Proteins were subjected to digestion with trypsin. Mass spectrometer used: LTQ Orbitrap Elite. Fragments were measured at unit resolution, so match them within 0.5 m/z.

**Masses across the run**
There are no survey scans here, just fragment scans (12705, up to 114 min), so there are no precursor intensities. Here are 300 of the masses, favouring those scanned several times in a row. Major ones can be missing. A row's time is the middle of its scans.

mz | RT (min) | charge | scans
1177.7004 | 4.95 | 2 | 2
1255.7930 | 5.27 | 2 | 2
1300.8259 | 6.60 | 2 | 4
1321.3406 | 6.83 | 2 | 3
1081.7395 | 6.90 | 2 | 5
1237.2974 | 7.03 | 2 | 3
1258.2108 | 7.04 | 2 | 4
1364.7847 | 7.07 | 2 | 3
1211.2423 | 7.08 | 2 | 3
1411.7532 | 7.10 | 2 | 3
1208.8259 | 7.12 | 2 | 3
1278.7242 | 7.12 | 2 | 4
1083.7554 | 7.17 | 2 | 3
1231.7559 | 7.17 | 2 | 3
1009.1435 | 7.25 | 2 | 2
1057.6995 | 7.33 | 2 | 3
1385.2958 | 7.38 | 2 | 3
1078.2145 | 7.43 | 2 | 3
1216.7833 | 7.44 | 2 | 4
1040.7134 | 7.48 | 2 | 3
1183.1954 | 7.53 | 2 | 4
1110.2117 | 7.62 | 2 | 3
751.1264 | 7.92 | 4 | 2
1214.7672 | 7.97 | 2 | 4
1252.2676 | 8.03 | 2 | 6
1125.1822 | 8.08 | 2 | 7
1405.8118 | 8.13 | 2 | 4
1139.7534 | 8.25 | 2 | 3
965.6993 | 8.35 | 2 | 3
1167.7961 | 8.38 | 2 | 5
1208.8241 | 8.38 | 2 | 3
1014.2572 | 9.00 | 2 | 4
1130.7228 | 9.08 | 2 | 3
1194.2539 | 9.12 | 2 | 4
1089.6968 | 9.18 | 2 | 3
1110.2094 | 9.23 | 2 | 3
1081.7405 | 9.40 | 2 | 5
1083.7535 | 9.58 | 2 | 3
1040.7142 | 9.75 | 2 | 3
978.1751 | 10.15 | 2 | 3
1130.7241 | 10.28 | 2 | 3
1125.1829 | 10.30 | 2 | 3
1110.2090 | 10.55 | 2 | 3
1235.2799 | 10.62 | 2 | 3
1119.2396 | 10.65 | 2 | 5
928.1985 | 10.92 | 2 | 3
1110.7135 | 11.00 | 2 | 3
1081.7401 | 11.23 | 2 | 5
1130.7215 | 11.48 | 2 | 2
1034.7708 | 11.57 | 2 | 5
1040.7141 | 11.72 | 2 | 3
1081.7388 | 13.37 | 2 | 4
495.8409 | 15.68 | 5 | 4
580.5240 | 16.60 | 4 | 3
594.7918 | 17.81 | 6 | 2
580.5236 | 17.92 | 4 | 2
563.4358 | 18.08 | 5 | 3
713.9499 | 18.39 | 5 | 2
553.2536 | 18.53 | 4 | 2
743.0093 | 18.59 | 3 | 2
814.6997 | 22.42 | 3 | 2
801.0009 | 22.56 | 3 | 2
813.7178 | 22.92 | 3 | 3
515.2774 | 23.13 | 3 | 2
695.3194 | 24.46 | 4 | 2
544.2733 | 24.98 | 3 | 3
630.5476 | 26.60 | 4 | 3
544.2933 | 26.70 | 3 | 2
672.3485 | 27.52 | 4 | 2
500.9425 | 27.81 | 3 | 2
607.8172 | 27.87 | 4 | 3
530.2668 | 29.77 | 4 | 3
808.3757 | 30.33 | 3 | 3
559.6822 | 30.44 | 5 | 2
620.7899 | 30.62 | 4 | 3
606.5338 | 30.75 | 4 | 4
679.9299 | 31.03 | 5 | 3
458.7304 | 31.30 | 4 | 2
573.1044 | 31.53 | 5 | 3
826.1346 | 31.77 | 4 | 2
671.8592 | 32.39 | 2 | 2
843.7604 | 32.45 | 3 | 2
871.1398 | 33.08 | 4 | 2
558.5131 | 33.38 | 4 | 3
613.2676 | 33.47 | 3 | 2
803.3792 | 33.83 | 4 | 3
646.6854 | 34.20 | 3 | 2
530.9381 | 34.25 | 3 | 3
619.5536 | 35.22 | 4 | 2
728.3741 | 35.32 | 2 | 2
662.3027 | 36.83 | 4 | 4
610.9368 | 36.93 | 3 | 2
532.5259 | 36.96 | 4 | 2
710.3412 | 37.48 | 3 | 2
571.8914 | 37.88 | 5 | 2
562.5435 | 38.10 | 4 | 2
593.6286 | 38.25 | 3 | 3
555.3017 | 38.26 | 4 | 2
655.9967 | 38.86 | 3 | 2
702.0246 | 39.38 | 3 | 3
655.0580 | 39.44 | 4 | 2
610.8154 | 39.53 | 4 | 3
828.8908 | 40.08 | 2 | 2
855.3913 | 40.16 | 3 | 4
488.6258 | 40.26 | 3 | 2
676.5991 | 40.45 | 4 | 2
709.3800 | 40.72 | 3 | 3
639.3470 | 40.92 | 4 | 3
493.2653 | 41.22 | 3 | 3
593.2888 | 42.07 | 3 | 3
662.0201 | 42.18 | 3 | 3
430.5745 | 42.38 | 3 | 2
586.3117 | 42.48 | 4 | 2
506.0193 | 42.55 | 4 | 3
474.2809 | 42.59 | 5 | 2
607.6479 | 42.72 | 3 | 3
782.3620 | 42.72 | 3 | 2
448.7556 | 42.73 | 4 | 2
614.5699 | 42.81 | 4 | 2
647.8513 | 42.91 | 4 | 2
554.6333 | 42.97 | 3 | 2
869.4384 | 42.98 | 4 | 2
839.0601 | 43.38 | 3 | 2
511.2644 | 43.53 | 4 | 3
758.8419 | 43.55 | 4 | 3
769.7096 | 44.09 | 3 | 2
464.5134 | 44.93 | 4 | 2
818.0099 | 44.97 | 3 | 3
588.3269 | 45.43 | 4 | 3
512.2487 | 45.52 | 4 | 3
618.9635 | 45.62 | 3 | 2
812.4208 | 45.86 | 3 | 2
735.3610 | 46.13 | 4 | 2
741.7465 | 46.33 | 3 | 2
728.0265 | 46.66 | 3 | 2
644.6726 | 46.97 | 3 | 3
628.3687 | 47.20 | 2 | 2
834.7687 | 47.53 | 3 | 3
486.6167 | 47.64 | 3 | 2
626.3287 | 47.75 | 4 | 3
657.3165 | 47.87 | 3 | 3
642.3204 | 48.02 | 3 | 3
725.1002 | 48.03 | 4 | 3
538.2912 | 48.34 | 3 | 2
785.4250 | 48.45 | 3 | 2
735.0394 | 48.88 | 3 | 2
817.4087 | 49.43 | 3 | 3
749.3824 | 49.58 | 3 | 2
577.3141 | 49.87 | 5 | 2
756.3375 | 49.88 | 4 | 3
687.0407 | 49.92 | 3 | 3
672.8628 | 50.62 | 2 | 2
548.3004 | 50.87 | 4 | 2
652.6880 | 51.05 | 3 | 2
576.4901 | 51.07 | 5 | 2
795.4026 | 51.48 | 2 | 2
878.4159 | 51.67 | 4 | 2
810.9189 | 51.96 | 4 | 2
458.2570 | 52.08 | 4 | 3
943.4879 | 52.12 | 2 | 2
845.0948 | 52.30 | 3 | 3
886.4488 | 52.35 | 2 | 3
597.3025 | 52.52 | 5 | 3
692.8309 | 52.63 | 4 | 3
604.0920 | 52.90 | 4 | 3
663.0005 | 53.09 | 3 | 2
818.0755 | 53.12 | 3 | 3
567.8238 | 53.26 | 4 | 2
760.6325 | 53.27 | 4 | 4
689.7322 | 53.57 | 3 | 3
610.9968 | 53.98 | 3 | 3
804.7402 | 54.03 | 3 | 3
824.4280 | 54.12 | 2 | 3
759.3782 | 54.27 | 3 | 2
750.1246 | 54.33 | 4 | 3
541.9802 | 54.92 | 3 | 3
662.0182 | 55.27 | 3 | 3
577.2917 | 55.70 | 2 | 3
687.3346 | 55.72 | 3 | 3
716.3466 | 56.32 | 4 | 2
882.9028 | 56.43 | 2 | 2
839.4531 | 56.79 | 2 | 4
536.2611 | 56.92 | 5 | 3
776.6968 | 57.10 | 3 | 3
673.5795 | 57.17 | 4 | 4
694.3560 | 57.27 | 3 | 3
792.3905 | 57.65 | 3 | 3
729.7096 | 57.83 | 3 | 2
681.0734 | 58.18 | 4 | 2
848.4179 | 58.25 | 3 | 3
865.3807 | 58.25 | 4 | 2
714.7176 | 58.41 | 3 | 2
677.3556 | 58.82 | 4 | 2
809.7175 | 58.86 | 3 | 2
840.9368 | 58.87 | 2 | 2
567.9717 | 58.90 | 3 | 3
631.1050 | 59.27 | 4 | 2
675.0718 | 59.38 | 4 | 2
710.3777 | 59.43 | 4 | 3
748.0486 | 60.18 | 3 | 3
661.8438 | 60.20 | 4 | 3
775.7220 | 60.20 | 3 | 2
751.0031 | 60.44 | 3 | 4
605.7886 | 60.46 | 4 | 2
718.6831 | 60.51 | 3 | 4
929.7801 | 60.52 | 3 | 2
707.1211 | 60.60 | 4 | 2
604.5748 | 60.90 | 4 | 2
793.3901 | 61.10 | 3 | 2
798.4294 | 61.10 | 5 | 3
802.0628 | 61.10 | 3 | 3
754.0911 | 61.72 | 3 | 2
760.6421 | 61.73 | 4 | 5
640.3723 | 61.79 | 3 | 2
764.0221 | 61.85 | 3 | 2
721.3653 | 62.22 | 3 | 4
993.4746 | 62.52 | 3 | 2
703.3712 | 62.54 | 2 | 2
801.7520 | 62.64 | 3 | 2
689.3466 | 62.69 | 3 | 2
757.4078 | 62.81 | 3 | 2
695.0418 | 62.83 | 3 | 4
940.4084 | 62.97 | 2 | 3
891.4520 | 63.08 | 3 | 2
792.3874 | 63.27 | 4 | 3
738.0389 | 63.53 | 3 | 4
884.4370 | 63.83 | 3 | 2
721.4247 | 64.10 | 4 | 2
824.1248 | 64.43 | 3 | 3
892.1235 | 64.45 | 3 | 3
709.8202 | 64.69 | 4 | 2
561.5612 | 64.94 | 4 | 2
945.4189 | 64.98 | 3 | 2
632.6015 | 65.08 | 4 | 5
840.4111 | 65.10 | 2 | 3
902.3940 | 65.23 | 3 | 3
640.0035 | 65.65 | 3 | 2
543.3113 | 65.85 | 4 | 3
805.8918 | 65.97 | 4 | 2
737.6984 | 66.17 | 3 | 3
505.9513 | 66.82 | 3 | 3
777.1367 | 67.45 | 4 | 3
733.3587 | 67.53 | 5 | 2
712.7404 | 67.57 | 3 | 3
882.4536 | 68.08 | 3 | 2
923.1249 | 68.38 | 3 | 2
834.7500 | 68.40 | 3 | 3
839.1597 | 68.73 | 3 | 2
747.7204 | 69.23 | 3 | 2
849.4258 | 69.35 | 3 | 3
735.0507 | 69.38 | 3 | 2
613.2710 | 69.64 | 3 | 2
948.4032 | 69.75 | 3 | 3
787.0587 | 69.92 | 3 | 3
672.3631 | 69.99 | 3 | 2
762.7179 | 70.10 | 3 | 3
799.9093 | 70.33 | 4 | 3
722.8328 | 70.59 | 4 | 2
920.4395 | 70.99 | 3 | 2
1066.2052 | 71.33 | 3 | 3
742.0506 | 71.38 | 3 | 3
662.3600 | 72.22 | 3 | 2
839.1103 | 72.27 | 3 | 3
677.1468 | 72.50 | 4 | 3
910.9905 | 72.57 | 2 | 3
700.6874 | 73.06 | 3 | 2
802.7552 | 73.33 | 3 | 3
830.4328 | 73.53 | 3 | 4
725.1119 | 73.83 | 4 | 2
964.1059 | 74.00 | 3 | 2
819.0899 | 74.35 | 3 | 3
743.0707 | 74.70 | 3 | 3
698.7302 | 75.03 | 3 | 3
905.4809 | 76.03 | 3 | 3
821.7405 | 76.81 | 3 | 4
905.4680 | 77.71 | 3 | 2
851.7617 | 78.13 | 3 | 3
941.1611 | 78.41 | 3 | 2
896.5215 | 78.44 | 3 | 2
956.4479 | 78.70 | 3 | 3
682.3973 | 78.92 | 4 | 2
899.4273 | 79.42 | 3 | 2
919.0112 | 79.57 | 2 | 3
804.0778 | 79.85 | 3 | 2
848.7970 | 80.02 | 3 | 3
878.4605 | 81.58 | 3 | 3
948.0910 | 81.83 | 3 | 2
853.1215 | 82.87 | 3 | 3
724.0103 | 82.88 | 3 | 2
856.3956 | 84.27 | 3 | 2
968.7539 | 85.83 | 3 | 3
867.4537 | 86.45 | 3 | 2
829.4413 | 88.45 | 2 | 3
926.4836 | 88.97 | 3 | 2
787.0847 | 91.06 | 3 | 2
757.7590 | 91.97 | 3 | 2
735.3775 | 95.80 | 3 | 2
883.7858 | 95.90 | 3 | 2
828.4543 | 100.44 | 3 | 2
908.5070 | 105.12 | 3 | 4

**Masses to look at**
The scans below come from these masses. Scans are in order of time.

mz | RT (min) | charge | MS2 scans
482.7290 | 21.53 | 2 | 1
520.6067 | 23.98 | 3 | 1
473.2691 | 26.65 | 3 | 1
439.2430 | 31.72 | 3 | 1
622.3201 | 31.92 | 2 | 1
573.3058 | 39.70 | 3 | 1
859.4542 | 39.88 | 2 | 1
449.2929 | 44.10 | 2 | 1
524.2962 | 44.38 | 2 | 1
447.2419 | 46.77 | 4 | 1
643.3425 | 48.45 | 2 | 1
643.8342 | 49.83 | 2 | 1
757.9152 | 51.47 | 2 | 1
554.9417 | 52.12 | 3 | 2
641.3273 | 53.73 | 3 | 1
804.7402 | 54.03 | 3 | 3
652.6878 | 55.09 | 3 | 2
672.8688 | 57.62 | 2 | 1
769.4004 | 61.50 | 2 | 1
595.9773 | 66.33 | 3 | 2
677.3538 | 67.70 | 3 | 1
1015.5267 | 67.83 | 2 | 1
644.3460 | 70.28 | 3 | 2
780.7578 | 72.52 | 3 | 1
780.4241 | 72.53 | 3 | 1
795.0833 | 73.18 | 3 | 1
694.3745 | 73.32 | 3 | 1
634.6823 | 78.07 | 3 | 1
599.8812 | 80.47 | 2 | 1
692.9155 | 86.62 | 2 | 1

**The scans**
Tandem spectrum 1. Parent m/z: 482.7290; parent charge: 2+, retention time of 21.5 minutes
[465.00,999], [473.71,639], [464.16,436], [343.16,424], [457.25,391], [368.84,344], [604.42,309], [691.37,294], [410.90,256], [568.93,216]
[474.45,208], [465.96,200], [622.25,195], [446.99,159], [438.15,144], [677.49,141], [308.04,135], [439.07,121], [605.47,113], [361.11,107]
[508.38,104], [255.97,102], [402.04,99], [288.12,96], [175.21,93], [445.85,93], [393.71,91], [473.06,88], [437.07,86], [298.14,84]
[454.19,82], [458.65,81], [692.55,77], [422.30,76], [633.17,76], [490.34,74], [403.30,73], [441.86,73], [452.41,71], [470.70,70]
Matched peaks: 175.21 y1, 343.16 y3, 457.25 y4, 604.42 y5, 691.37 y6, 410.90 y7(2+), 454.19 y8(2+), 361.11 b4, 622.25 b6, 490.34 b5-H2O, 473.71 precursor-H2O(2+), 605.47 y5 M+1, 692.55 y6 M+1
First choice: GSESFNPAR
P(correct): 0.99

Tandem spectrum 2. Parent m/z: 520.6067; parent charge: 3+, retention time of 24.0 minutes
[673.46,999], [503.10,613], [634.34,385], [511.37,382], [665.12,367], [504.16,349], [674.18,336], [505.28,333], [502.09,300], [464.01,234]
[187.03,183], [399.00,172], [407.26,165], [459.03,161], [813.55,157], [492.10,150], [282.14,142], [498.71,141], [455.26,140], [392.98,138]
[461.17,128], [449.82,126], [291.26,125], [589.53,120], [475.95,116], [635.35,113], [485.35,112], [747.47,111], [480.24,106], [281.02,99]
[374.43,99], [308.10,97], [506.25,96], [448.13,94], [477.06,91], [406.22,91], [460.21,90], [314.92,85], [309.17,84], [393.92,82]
Matched peaks: 634.34 y6, 747.47 y7, 374.43 y7(2+), 673.46 y12(2+), 813.55 b7, 407.26 b7(2+), 464.01 b8(2+), 187.03 a2 or y2-NH3, 635.35 y6 M+1
First choice: TLQRADQIETAEGK
P(correct): 0.90

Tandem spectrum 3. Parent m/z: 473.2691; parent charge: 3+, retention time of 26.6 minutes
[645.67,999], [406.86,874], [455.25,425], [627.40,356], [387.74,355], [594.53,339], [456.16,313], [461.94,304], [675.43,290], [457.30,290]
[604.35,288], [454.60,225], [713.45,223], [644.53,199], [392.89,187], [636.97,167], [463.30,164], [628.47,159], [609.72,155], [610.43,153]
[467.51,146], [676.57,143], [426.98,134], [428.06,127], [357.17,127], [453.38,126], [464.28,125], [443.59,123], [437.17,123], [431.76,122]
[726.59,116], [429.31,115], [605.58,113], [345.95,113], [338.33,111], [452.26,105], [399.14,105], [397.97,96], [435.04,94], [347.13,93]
Matched peaks: 604.35 y5, 675.43 y6, 338.33 y6(2+), 387.74 y7(2+), 452.26 y8(2+), 645.67 y12(2+), 467.51 precursor-H2O(3+), 676.57 y6 M+1
First choice: KASVEEVAEKTVK
P(correct): 0.99

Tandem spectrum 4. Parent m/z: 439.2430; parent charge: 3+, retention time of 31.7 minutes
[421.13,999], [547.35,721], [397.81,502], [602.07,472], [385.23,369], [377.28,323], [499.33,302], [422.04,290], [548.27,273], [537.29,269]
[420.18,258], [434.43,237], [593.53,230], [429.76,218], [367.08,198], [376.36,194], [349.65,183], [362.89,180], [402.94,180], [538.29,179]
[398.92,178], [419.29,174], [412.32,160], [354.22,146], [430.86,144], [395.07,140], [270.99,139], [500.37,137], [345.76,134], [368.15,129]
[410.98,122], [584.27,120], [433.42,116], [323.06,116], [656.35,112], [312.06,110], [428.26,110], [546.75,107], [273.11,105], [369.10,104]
Matched peaks: 434.43 y3, 547.35 y4, 537.29 y9(2+), 602.07 y10(2+), 584.27 b5, 349.65 b6(2+), 385.23 b7(2+), 548.27 y4 M+1
First choice: IERGQNALWTK
P(correct): 0.99

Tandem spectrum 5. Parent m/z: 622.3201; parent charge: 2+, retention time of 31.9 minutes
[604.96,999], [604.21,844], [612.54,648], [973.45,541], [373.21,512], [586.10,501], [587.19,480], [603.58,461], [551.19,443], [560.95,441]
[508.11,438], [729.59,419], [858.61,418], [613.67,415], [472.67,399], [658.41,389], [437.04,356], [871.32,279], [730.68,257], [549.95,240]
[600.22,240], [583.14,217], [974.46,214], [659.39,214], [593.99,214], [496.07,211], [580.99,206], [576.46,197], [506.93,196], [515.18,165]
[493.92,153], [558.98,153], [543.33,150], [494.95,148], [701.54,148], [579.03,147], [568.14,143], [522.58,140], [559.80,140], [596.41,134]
Matched peaks: 373.21 y3, 543.33 y5, 658.41 y6, 729.59 y7, 858.61 y8, 973.45 y9, 551.19 y11(2+), 515.18 b6, 586.10 b7, 871.32 b10, 568.14 b7-H2O, 659.39 y6 M+1, 730.68 y7 M+1, 974.46 y9 M+1
First choice: AAGADEADAVVVR
P(correct): 0.99

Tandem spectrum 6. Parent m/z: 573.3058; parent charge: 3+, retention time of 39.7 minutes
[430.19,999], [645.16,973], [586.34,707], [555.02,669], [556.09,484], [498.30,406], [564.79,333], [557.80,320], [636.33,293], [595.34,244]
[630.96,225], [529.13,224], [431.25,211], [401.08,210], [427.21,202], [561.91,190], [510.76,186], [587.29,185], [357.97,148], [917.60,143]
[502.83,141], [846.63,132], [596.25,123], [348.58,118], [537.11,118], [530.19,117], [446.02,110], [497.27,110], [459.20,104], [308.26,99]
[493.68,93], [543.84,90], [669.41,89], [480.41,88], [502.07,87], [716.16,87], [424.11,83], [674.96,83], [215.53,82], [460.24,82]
Matched peaks: 430.19 y4, 529.13 y5, 357.97 y7(2+), 846.63 b8, 424.11 b8(2+), 917.60 b9, 459.20 b9(2+), 502.83 b10(2+), 595.34 b12(2+), 645.16 b13(2+), 493.68 y10(2+) or b10-H2O(2+), 557.80 b11-H2O(2+) or y11-H2O(2+), 586.34 y6 or b6, 431.25 y4 M+1
First choice: AAATRDFLASQGVPASR
P(correct): 0.90

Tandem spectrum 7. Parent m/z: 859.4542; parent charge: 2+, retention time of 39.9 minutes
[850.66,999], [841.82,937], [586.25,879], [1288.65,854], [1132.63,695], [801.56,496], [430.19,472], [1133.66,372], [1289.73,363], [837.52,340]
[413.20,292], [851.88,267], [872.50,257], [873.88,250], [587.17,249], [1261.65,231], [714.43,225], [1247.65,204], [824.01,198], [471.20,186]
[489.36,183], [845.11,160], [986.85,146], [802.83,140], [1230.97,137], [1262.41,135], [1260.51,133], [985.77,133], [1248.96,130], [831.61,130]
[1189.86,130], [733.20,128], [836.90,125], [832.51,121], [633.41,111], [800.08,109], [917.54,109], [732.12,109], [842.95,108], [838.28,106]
Matched peaks: 430.19 y4, 714.43 y7, 801.56 y8, 872.50 y9, 1132.63 y11, 1247.65 y12, 824.01 y16(2+), 471.20 b5, 917.54 b9, 1288.65 b13, 413.20 y4-NH3, 586.25 b6 or y6, 850.66 precursor-H2O(2+), 1133.66 y11 M+1, 1289.73 b13 M+1
First choice: AAATRDFLASQGVPASR
P(correct): 0.99

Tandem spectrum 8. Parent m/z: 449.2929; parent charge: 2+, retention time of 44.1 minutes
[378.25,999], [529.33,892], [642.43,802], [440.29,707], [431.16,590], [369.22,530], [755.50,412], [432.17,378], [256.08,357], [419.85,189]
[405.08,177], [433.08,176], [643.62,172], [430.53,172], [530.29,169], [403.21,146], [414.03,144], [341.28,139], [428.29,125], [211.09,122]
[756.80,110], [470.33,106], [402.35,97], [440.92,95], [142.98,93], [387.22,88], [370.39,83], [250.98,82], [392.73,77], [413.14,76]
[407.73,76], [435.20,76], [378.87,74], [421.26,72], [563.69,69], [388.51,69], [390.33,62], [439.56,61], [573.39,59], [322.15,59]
Matched peaks: 428.29 y4, 529.33 y5, 642.43 y6, 755.50 y7, 378.25 y7(2+), 414.03 y8(2+), 142.98 b2, 256.08 b3, 369.22 b4, 470.33 b5, 341.28 a4, 440.29 precursor-H2O(2+), 370.39 b4 M+1, 530.29 y5 M+1, 643.62 y6 M+1
First choice: AALLTPIAK
P(correct): 0.99

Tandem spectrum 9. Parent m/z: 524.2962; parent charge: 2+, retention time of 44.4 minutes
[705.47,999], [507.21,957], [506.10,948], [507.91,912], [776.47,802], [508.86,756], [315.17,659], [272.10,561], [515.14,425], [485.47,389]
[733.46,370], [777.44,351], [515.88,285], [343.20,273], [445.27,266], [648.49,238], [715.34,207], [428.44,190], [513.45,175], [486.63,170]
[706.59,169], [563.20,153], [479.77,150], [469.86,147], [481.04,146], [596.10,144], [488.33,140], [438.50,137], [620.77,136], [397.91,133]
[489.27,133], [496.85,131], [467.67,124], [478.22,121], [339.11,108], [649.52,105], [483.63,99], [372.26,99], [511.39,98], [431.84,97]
Matched peaks: 315.17 y3, 428.44 y4, 485.47 y5, 648.49 y6, 705.47 y7, 776.47 y8, 445.27 y9(2+), 272.10 b3, 343.20 b4, 563.20 b6, 733.46 b8, 715.34 b8-H2O, 515.14 precursor-H2O(2+), 486.63 y5 M+1, 649.52 y6 M+1, 706.59 y7 M+1, 777.44 y8 M+1
First choice: TGIAGYGLPAK
P(correct): 0.99

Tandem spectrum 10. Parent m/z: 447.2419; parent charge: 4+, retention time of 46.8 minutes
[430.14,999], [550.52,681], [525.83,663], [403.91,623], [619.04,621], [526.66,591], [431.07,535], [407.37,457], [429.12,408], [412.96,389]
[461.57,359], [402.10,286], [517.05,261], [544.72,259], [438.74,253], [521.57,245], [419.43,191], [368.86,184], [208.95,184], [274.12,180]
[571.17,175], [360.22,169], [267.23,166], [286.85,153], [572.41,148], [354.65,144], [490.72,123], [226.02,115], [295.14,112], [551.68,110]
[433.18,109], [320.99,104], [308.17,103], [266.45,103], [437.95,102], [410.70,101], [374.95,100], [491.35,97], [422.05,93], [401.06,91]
Matched peaks: 274.12 y2, 402.10 y3, 286.85 y5(2+), 403.91 y7(2+), 461.57 y8(2+), 525.83 y9(2+), 619.04 y10(2+), 412.96 y10(3+), 208.95 b2, 308.17 b3, 422.05 b4, 368.86 b6(2+), 433.18 b7(2+), 490.72 b8(2+)
First choice: HAVNKWEDFSGLKVR
P(correct): 0.99

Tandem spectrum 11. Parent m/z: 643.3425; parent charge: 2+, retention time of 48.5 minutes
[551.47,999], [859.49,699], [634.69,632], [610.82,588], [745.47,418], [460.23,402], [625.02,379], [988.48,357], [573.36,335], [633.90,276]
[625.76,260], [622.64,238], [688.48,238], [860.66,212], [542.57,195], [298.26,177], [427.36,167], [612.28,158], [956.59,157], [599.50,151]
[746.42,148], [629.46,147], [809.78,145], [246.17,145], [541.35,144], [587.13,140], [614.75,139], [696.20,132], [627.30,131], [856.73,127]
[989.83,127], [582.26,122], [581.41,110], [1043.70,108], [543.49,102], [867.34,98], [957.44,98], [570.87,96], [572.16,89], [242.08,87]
Matched peaks: 246.17 y2, 460.23 y4, 573.36 y5, 688.48 y6, 745.47 y7, 859.49 y8, 988.48 y9, 551.47 y10(2+), 587.13 y11(2+), 298.26 b3, 427.36 b4, 541.35 b5, 581.41 b6-NH3, 634.69 precursor-H2O(2+), 746.42 y7 M+1, 860.66 y8 M+1
First choice: LALENGDIDVAR
P(correct): 0.99

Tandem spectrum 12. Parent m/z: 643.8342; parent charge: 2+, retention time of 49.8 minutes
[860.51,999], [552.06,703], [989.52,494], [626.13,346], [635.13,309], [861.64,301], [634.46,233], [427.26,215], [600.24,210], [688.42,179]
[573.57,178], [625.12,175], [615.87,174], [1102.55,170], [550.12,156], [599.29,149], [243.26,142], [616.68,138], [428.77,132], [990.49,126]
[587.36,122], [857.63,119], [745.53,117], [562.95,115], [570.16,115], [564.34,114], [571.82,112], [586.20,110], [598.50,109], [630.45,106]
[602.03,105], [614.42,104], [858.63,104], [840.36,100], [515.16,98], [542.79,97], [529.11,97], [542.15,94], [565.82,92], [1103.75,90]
Compared with scan 11, this peptide measures about 0.98 Da heavier. The peaks in common include that scan's b4, y6, y7 and y11(2+).
Matched peaks: 688.42 y6, 745.53 y7, 860.51 y8, 989.52 y9, 1102.55 y10, 552.06 y10(2+), 587.36 y11(2+), 427.26 b4, 599.29 b6, 635.13 precursor-H2O(2+), 861.64 y8 M+1, 990.49 y9 M+1, 1103.75 y10 M+1
First choice: LALEN[+0.9840]GDIDVAR
P(correct): 0.99

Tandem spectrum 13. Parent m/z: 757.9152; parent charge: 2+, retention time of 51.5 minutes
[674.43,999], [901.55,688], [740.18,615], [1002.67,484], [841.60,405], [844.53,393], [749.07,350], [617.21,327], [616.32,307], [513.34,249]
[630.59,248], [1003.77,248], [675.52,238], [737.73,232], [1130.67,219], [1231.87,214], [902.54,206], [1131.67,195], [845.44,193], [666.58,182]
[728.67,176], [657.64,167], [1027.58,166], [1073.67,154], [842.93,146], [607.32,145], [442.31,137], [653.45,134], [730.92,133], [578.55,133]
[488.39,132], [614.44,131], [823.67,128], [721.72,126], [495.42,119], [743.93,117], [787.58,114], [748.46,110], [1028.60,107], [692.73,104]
Matched peaks: 488.39 y4, 617.21 y5, 674.43 y6, 787.58 y7, 844.53 y8, 901.55 y9, 1002.67 y10, 1073.67 y11, 1130.67 y12, 616.32 y13(2+), 442.31 b5, 513.34 b6, 614.44 b7, 841.60 b10, 1027.58 b12, 495.42 b6-H2O, 653.45 b8-H2O, 749.07 precursor-H2O(2+), 675.52 y6 M+1, 845.44 y8 M+1, 902.54 y9 M+1, 1003.77 y10 M+1, 1028.60 b12 M+1, 1131.67 y12 M+1
First choice: ALVTGATGGIGEEIAR
P(correct): 0.99

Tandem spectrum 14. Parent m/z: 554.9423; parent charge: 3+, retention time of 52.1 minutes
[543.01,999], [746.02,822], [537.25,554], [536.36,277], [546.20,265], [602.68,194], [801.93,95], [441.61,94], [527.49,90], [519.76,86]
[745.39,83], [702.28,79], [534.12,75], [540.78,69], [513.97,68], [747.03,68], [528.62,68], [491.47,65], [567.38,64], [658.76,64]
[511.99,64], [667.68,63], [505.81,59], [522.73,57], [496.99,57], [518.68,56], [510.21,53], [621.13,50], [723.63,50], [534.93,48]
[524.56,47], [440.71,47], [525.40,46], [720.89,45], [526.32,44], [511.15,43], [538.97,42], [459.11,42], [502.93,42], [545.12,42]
Matched peaks: 546.20 y4, 746.02 y14(2+), 602.68 y11(2+) or b13(2+)
First choice: ATSSLAELAGESSFHR
P(correct): 0.90

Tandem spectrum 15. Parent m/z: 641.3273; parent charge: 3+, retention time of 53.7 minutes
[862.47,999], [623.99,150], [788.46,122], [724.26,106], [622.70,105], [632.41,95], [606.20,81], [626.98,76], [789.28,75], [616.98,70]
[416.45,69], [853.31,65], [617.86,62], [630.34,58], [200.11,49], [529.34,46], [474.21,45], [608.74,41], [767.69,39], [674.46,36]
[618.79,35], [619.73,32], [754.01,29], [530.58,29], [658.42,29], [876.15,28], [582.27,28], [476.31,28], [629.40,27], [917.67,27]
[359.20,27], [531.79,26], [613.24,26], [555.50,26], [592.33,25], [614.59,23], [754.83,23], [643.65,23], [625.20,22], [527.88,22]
Matched peaks: 359.20 y3, 416.45 y4, 529.34 y5, 658.42 y6, 616.98 y11(2+), 674.46 y12(2+), 724.26 y13(2+), 788.46 y14(2+), 200.11 b2, 476.31 b4, 474.21 b8(2+), 582.27 b10(2+), 754.01 b13(2+), 623.99 b11-H2O(2+)
First choice: AQFEVDTRTDTELGALR
P(correct): 0.99

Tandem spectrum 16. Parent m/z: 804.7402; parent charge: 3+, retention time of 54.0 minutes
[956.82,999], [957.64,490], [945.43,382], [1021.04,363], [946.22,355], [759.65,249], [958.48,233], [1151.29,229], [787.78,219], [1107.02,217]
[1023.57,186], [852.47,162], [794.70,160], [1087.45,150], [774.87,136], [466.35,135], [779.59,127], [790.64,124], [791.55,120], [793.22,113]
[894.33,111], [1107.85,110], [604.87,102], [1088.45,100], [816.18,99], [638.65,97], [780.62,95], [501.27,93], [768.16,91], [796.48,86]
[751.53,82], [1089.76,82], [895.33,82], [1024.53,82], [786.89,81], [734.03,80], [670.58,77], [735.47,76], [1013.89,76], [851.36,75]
Matched peaks: 945.43 y7, 759.65 y12(2+), 816.18 y13(2+), 851.36 y14(2+), 956.82 y16(2+), 1107.02 y19(2+), 501.27 b5, 604.87 b12-H2O(2+)
First choice: LSGDQPIAIESDQLEIRDQER
P(correct): 0.90

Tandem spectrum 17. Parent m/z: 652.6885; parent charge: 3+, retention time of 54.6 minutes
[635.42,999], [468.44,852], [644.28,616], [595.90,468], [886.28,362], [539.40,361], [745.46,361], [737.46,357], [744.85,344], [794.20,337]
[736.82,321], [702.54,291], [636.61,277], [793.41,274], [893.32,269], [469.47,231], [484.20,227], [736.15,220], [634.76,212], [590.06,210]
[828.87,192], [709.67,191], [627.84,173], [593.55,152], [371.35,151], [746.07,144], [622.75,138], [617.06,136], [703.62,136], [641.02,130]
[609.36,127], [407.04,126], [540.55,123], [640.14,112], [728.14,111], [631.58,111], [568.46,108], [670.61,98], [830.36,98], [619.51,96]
Matched peaks: 371.35 y3, 468.44 y4, 539.40 y5, 702.54 y6, 593.55 y11(2+), 644.28 y12(2+), 736.82 y13(2+), 886.28 y16(2+), 709.67 b13(2+), 744.85 b14(2+), 736.15 b14-H2O(2+), 793.41 y14(2+) or b15(2+), 469.47 y4 M+1, 540.55 y5 M+1, 703.62 y6 M+1
First choice: GQNALWTKGGLQYAPPVR
P(correct): 0.99

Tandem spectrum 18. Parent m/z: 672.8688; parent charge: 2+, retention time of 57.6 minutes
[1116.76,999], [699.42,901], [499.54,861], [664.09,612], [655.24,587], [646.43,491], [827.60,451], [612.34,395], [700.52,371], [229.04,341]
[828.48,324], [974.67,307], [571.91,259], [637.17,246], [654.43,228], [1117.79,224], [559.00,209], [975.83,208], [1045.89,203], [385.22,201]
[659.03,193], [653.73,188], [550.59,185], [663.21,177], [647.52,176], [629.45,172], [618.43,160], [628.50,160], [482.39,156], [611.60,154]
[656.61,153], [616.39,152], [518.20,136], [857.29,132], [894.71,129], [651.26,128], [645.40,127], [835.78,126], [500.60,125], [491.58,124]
Matched peaks: 229.04 y2, 385.22 y3, 499.54 y4, 612.34 y5, 699.42 y6, 827.60 y7, 974.67 y8, 1045.89 y9, 616.39 y11(2+), 518.20 b5, 646.43 b6, 1116.76 b10, 559.00 b10(2+), 482.39 y4-NH3, 628.50 b6-H2O, 629.45 b6-NH3, 618.43 a6, 664.09 precursor-H2O(2+), 500.60 y4 M+1, 647.52 b6 M+1, 700.52 y6 M+1, 975.83 y8 M+1, 1117.79 b10 M+1
First choice: LGEAFQSINRPL
P(correct): 0.99

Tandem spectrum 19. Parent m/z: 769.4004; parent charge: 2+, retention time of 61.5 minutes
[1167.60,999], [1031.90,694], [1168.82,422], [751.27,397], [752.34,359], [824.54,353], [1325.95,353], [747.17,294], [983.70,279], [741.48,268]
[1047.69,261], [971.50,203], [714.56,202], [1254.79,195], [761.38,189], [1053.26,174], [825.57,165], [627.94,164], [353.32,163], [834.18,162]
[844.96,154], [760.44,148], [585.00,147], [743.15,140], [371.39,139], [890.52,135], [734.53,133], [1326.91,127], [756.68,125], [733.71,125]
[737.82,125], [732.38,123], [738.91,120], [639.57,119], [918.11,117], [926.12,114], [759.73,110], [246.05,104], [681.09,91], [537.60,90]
Matched peaks: 537.60 y4, 824.54 y7, 971.50 y8, 1167.60 y10, 1254.79 y11, 627.94 y11(2+), 1325.95 y12, 371.39 b4, 714.56 b7, 353.32 b4-H2O, 983.70 b10-H2O, 760.44 precursor-H2O(2+), 825.57 y7 M+1, 1326.91 y12 M+1
First choice: LVASPVFSAEDQFK
P(correct): 0.99

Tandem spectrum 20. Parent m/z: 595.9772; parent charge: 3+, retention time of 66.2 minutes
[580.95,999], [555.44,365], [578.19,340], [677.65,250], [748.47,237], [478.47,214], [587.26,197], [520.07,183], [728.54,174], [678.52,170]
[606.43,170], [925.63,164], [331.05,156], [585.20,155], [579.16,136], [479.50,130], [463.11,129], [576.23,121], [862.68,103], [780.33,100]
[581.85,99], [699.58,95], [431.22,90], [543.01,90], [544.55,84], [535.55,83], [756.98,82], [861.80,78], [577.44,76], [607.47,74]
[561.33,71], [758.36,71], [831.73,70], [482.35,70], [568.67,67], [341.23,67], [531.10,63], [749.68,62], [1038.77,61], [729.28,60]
Matched peaks: 478.47 y4, 606.43 y5, 677.65 y6, 748.47 y7, 861.80 y8, 431.22 y8(2+), 544.55 y10(2+), 780.33 y14(2+), 341.23 b3, 699.58 b6, 925.63 b8, 1038.77 b9, 520.07 b9(2+), 555.44 b10(2+), 728.54 b13(2+), 756.98 b14(2+), 535.55 y10-H2O(2+), 607.47 y5 M+1
First choice: LNIDENPELAAQFGVR
P(correct): 0.99

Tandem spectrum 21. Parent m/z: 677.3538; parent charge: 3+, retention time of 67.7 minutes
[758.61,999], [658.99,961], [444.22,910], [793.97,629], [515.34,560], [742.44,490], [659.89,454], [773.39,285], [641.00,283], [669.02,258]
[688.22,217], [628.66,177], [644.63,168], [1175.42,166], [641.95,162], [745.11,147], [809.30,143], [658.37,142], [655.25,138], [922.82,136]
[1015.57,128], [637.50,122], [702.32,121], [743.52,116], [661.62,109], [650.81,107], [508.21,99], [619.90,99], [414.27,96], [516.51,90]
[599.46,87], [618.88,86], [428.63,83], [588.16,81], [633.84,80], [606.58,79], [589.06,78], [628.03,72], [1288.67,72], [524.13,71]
Matched peaks: 444.22 y4, 515.34 y5, 742.44 y7, 688.22 y12(2+), 745.11 y13(2+), 773.39 y14(2+), 809.30 y15(2+), 922.82 y18(2+), 414.27 b5, 655.25 b8, 1175.42 b12, 588.16 b12(2+), 1288.67 b13, 644.63 b13(2+), 702.32 b14(2+), 758.61 b15(2+), 793.97 b16(2+), 599.46 y11-H2O(2+), 524.13 b7-H2O, 637.50 b8-H2O, 508.21 b11(2+) or y9(2+), 1015.57 y9 or b11, 516.51 y5 M+1, 743.52 y7 M+1
First choice: SVGAVAGLC[+57.0215]EAC[+57.0215]INIAPSLK
P(correct): 0.99

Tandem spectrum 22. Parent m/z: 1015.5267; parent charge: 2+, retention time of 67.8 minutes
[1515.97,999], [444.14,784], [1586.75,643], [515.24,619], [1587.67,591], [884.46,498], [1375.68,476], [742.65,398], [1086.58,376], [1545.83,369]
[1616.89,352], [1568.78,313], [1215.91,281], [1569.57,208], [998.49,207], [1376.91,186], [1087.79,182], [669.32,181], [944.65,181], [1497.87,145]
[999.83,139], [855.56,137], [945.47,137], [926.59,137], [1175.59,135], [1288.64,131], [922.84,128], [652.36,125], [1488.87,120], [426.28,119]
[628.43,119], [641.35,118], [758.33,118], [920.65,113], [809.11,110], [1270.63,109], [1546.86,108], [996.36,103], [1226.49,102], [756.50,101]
The same neutral mass as scan 21, at another charge and at about the same time. The peaks in common include scan 21's b12, b13, y4, y5, y7, y15(2+) and y18(2+).
Matched peaks: 444.14 y4, 515.24 y5, 628.43 y6, 742.65 y7, 855.56 y8, 1086.58 y10, 1215.91 y11, 1375.68 y12, 1488.87 y13, 1545.83 y14, 1616.89 y15, 809.11 y15(2+), 922.84 y18(2+), 944.65 b10, 1175.59 b12, 1288.64 b13, 1515.97 b15, 1586.75 b16, 426.28 y4-H2O, 926.59 b10-H2O, 1270.63 b13-H2O, 1497.87 b15-H2O, 1568.78 b16-H2O, 945.47 b10 M+1, 1546.86 y14 M+1, 1587.67 b16 M+1
First choice: SVGAVAGLC[+57.0215]EAC[+57.0215]INIAPSLK
P(correct): 0.99

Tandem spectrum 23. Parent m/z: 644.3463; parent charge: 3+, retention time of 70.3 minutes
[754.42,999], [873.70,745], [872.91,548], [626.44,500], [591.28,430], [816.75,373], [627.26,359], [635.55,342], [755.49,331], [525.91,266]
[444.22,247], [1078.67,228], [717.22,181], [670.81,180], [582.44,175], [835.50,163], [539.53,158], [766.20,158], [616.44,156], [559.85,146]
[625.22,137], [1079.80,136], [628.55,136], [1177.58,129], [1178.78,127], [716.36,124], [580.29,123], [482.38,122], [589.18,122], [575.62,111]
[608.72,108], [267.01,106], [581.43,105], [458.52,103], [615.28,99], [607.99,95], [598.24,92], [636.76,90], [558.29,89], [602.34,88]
Matched peaks: 444.22 y4, 591.28 y5, 754.42 y6, 716.36 y12(2+), 766.20 y13(2+), 816.75 y14(2+), 872.91 y15(2+), 582.44 y15(3+), 615.28 b6, 458.52 b9(2+), 1177.58 b11, 589.18 b11(2+), 670.81 b12(2+), 580.29 b11-H2O(2+), 835.50 b15-H2O(2+) or y7-H2O, 755.49 y6 M+1
First choice: SVLTVDGKDYVYFSLPK
P(correct): 0.99

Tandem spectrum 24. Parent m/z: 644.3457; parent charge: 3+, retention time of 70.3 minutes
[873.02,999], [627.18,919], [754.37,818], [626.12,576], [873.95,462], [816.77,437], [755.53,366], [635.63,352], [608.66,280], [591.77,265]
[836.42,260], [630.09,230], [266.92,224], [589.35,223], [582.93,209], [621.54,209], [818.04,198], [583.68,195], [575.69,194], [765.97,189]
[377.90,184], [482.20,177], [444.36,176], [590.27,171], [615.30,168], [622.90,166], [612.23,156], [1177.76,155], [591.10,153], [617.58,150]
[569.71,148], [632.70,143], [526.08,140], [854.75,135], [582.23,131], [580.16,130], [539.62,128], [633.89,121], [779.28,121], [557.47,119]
The same precursor as scan 23 and at about the same time. Shared peaks include that scan's b6, b11, b11(2+), y4, y6, y13(2+), y14(2+) and y15(2+).
Matched peaks: 444.36 y4, 754.37 y6, 377.90 y6(2+), 765.97 y13(2+), 816.77 y14(2+), 873.02 y15(2+), 615.30 b6, 1177.76 b11, 589.35 b11(2+), 557.47 y9-H2O(2+), 621.54 y10-H2O(2+), 482.20 b5-H2O, 755.53 y6 M+1
First choice: SVLTVDGKDYVYFSLPK
P(correct): 0.99

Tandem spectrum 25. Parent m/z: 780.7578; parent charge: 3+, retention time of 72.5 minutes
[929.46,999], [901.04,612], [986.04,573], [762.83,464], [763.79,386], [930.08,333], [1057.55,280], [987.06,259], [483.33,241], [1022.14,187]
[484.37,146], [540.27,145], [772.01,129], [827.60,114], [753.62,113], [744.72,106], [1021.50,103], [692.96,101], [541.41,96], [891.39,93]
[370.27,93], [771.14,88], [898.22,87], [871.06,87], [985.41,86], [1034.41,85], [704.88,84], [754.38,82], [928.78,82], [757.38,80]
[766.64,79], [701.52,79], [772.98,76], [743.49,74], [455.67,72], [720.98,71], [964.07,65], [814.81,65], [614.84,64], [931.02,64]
Matched peaks: 701.52 y7, 827.60 y15(2+), 901.04 y16(2+), 929.46 y17(2+), 986.04 y18(2+), 1021.50 y19(2+), 1057.55 y20(2+), 370.27 b5, 483.33 b6, 540.27 b7, 871.06 b17(2+), 1034.41 b21(2+)
First choice: GAVAALGFN[+0.9840]YFDVGKQTGAVVVR
P(correct): 0.65
Alternatives: GAVAALGFNYFDVGKQ[+0.9840]TGAVVVR, 0.10

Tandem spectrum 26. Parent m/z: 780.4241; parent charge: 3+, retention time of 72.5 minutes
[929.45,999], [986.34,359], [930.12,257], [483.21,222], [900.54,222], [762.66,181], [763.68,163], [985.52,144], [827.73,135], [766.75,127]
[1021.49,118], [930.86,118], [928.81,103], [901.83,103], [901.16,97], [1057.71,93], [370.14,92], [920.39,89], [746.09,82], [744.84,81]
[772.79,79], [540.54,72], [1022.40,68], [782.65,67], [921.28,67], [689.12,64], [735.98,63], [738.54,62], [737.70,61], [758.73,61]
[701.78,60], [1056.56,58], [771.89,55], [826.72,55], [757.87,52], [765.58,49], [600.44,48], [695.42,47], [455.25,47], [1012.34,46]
Matched peaks: 600.44 y6, 900.54 y16(2+), 929.45 y17(2+), 985.52 y18(2+), 1021.49 y19(2+), 1056.56 y20(2+), 370.14 b5, 483.21 b6
First choice: GAVAALGFNYFDVGKQTGAVVVR
P(correct): 0.90

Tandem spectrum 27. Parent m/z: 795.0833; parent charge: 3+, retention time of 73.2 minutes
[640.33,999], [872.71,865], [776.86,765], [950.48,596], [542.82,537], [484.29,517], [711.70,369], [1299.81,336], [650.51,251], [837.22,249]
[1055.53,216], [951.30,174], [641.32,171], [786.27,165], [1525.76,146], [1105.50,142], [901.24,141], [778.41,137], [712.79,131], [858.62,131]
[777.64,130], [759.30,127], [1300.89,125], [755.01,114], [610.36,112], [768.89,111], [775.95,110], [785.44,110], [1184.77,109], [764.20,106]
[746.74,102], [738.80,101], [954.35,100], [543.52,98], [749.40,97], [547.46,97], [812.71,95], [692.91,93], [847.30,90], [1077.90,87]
Matched peaks: 484.29 y4, 640.33 y6, 711.70 y7, 858.62 y8, 542.82 y10(2+), 1184.77 b11, 1299.81 b12, 650.51 b12(2+), 1525.76 b14, 837.22 b15(2+), 872.71 b16(2+), 901.24 b17(2+), 950.48 b18(2+), 1055.53 b20(2+), 1105.50 b21(2+), 812.71 y15-H2O(2+), 641.32 y6 M+1, 712.79 y7 M+1, 1300.89 b12 M+1
First choice: FIGESAHISELDPEFAGVPIVR
P(correct): 0.90

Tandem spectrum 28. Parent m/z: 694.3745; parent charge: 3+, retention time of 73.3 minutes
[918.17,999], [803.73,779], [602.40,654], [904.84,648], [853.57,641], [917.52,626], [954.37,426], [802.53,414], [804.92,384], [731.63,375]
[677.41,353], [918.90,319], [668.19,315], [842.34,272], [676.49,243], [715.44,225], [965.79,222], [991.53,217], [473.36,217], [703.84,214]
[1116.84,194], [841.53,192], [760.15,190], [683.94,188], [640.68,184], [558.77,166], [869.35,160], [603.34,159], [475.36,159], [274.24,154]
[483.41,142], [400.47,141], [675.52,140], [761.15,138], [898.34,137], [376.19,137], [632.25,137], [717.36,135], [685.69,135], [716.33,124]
Matched peaks: 274.24 y2, 473.36 y4, 602.40 y5, 715.44 y6, 802.53 y7, 483.41 y8(2+), 841.53 y15(2+), 898.34 y16(2+), 558.77 b11(2+), 640.68 b12(2+), 683.94 b13(2+), 869.35 b16(2+), 904.84 b17(2+), 954.37 b18(2+), 731.63 b14-H2O(2+), 603.34 y5 M+1, 716.33 y6 M+1
First choice: TGQIGDGKIFVYSIEQAVR
P(correct): 0.99

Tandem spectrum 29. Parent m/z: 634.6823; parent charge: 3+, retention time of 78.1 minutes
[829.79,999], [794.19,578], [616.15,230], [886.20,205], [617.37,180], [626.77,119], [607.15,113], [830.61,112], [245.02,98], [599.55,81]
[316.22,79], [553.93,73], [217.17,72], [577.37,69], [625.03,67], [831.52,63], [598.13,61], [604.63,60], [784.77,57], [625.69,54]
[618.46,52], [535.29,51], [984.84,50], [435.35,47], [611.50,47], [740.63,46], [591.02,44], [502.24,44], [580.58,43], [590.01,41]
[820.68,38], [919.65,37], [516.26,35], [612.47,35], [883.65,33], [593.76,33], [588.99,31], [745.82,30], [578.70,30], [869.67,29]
Matched peaks: 502.24 y5, 516.26 y10(2+), 794.19 y15(2+), 829.79 y16(2+), 886.20 y17(2+), 245.02 b2, 316.22 b3, 217.17 a2
First choice: MIAPSLEEISSELAGKVK
P(correct): 0.99

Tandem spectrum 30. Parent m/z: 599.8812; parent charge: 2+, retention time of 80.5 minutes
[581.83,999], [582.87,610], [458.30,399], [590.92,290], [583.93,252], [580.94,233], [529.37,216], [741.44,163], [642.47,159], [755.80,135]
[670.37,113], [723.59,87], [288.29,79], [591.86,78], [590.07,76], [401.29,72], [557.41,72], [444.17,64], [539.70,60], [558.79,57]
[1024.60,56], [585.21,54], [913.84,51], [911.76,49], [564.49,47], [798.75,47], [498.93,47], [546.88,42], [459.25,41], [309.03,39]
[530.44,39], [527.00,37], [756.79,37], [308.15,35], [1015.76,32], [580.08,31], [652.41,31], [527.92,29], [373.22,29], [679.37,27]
Matched peaks: 288.29 y2, 401.29 y3, 458.30 y4, 529.37 y5, 642.47 y6, 755.80 y7, 564.49 y11(2+), 373.22 b4, 444.17 b5, 557.41 b6, 670.37 b7, 741.44 b8, 911.76 b10, 1024.60 b11, 652.41 b7-H2O, 723.59 b8-H2O, 590.92 precursor-H2O(2+), 459.25 y4 M+1, 530.44 y5 M+1, 756.79 y7 M+1
First choice: ALTSALLAGLIR
P(correct): 0.99

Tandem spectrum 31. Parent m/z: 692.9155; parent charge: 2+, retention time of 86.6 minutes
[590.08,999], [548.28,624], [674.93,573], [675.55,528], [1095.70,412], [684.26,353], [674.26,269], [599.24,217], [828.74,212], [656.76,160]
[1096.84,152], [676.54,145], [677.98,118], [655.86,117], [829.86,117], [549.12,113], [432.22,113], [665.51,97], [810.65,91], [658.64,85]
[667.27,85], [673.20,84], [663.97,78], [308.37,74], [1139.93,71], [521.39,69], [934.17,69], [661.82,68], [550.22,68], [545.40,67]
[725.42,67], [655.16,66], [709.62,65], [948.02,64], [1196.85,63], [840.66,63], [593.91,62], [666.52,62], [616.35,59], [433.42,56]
Matched peaks: 432.22 y3, 545.40 y4, 658.64 y5, 828.74 y7, 1095.70 y10, 548.28 y10(2+), 1196.85 y11, 599.24 y11(2+), 840.66 b9, 1139.93 b11, 810.65 y7-H2O, 590.08 y11-H2O(2+), 709.62 b8-H2O, 684.26 precursor-H2O(2+), 829.86 y7 M+1, 1096.84 y10 M+1
First choice: TSTPGLGLLLWVK
P(correct): 0.99

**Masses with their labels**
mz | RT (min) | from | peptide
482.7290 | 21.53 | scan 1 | GSESFNPAR
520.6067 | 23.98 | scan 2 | TLQRADQIETAEGK
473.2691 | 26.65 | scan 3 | KASVEEVAEKTVK
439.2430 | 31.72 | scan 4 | IERGQNALWTK
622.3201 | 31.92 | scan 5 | AAGADEADAVVVR
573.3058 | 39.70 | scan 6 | AAATRDFLASQGVPASR
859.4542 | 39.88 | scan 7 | AAATRDFLASQGVPASR
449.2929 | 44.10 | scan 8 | AALLTPIAK
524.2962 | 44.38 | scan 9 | TGIAGYGLPAK
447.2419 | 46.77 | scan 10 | HAVNKWEDFSGLKVR
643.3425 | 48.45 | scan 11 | LALENGDIDVAR
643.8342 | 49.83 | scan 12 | LALEN[+0.9840]GDIDVAR
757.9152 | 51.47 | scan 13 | ALVTGATGGIGEEIAR
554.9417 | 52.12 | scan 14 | ATSSLAELAGESSFHR
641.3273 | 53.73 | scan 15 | AQFEVDTRTDTELGALR
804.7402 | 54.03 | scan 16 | LSGDQPIAIESDQLEIRDQER
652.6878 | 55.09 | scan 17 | GQNALWTKGGLQYAPPVR
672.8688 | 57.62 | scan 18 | LGEAFQSINRPL
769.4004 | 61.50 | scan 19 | LVASPVFSAEDQFK
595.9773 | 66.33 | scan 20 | LNIDENPELAAQFGVR
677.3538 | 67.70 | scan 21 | SVGAVAGLC[+57.0215]EAC[+57.0215]INIAPSLK
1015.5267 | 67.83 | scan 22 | SVGAVAGLC[+57.0215]EAC[+57.0215]INIAPSLK
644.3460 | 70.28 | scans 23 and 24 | SVLTVDGKDYVYFSLPK
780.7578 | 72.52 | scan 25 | GAVAALGFN[+0.9840]YFDVGKQTGAVVVR (uncertain)
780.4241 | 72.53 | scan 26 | GAVAALGFNYFDVGKQTGAVVVR
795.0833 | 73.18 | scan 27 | FIGESAHISELDPEFAGVPIVR
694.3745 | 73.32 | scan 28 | TGQIGDGKIFVYSIEQAVR
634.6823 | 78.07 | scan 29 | MIAPSLEEISSELAGKVK
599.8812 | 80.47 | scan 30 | ALTSALLAGLIR
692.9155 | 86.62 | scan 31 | TSTPGLGLLLWVK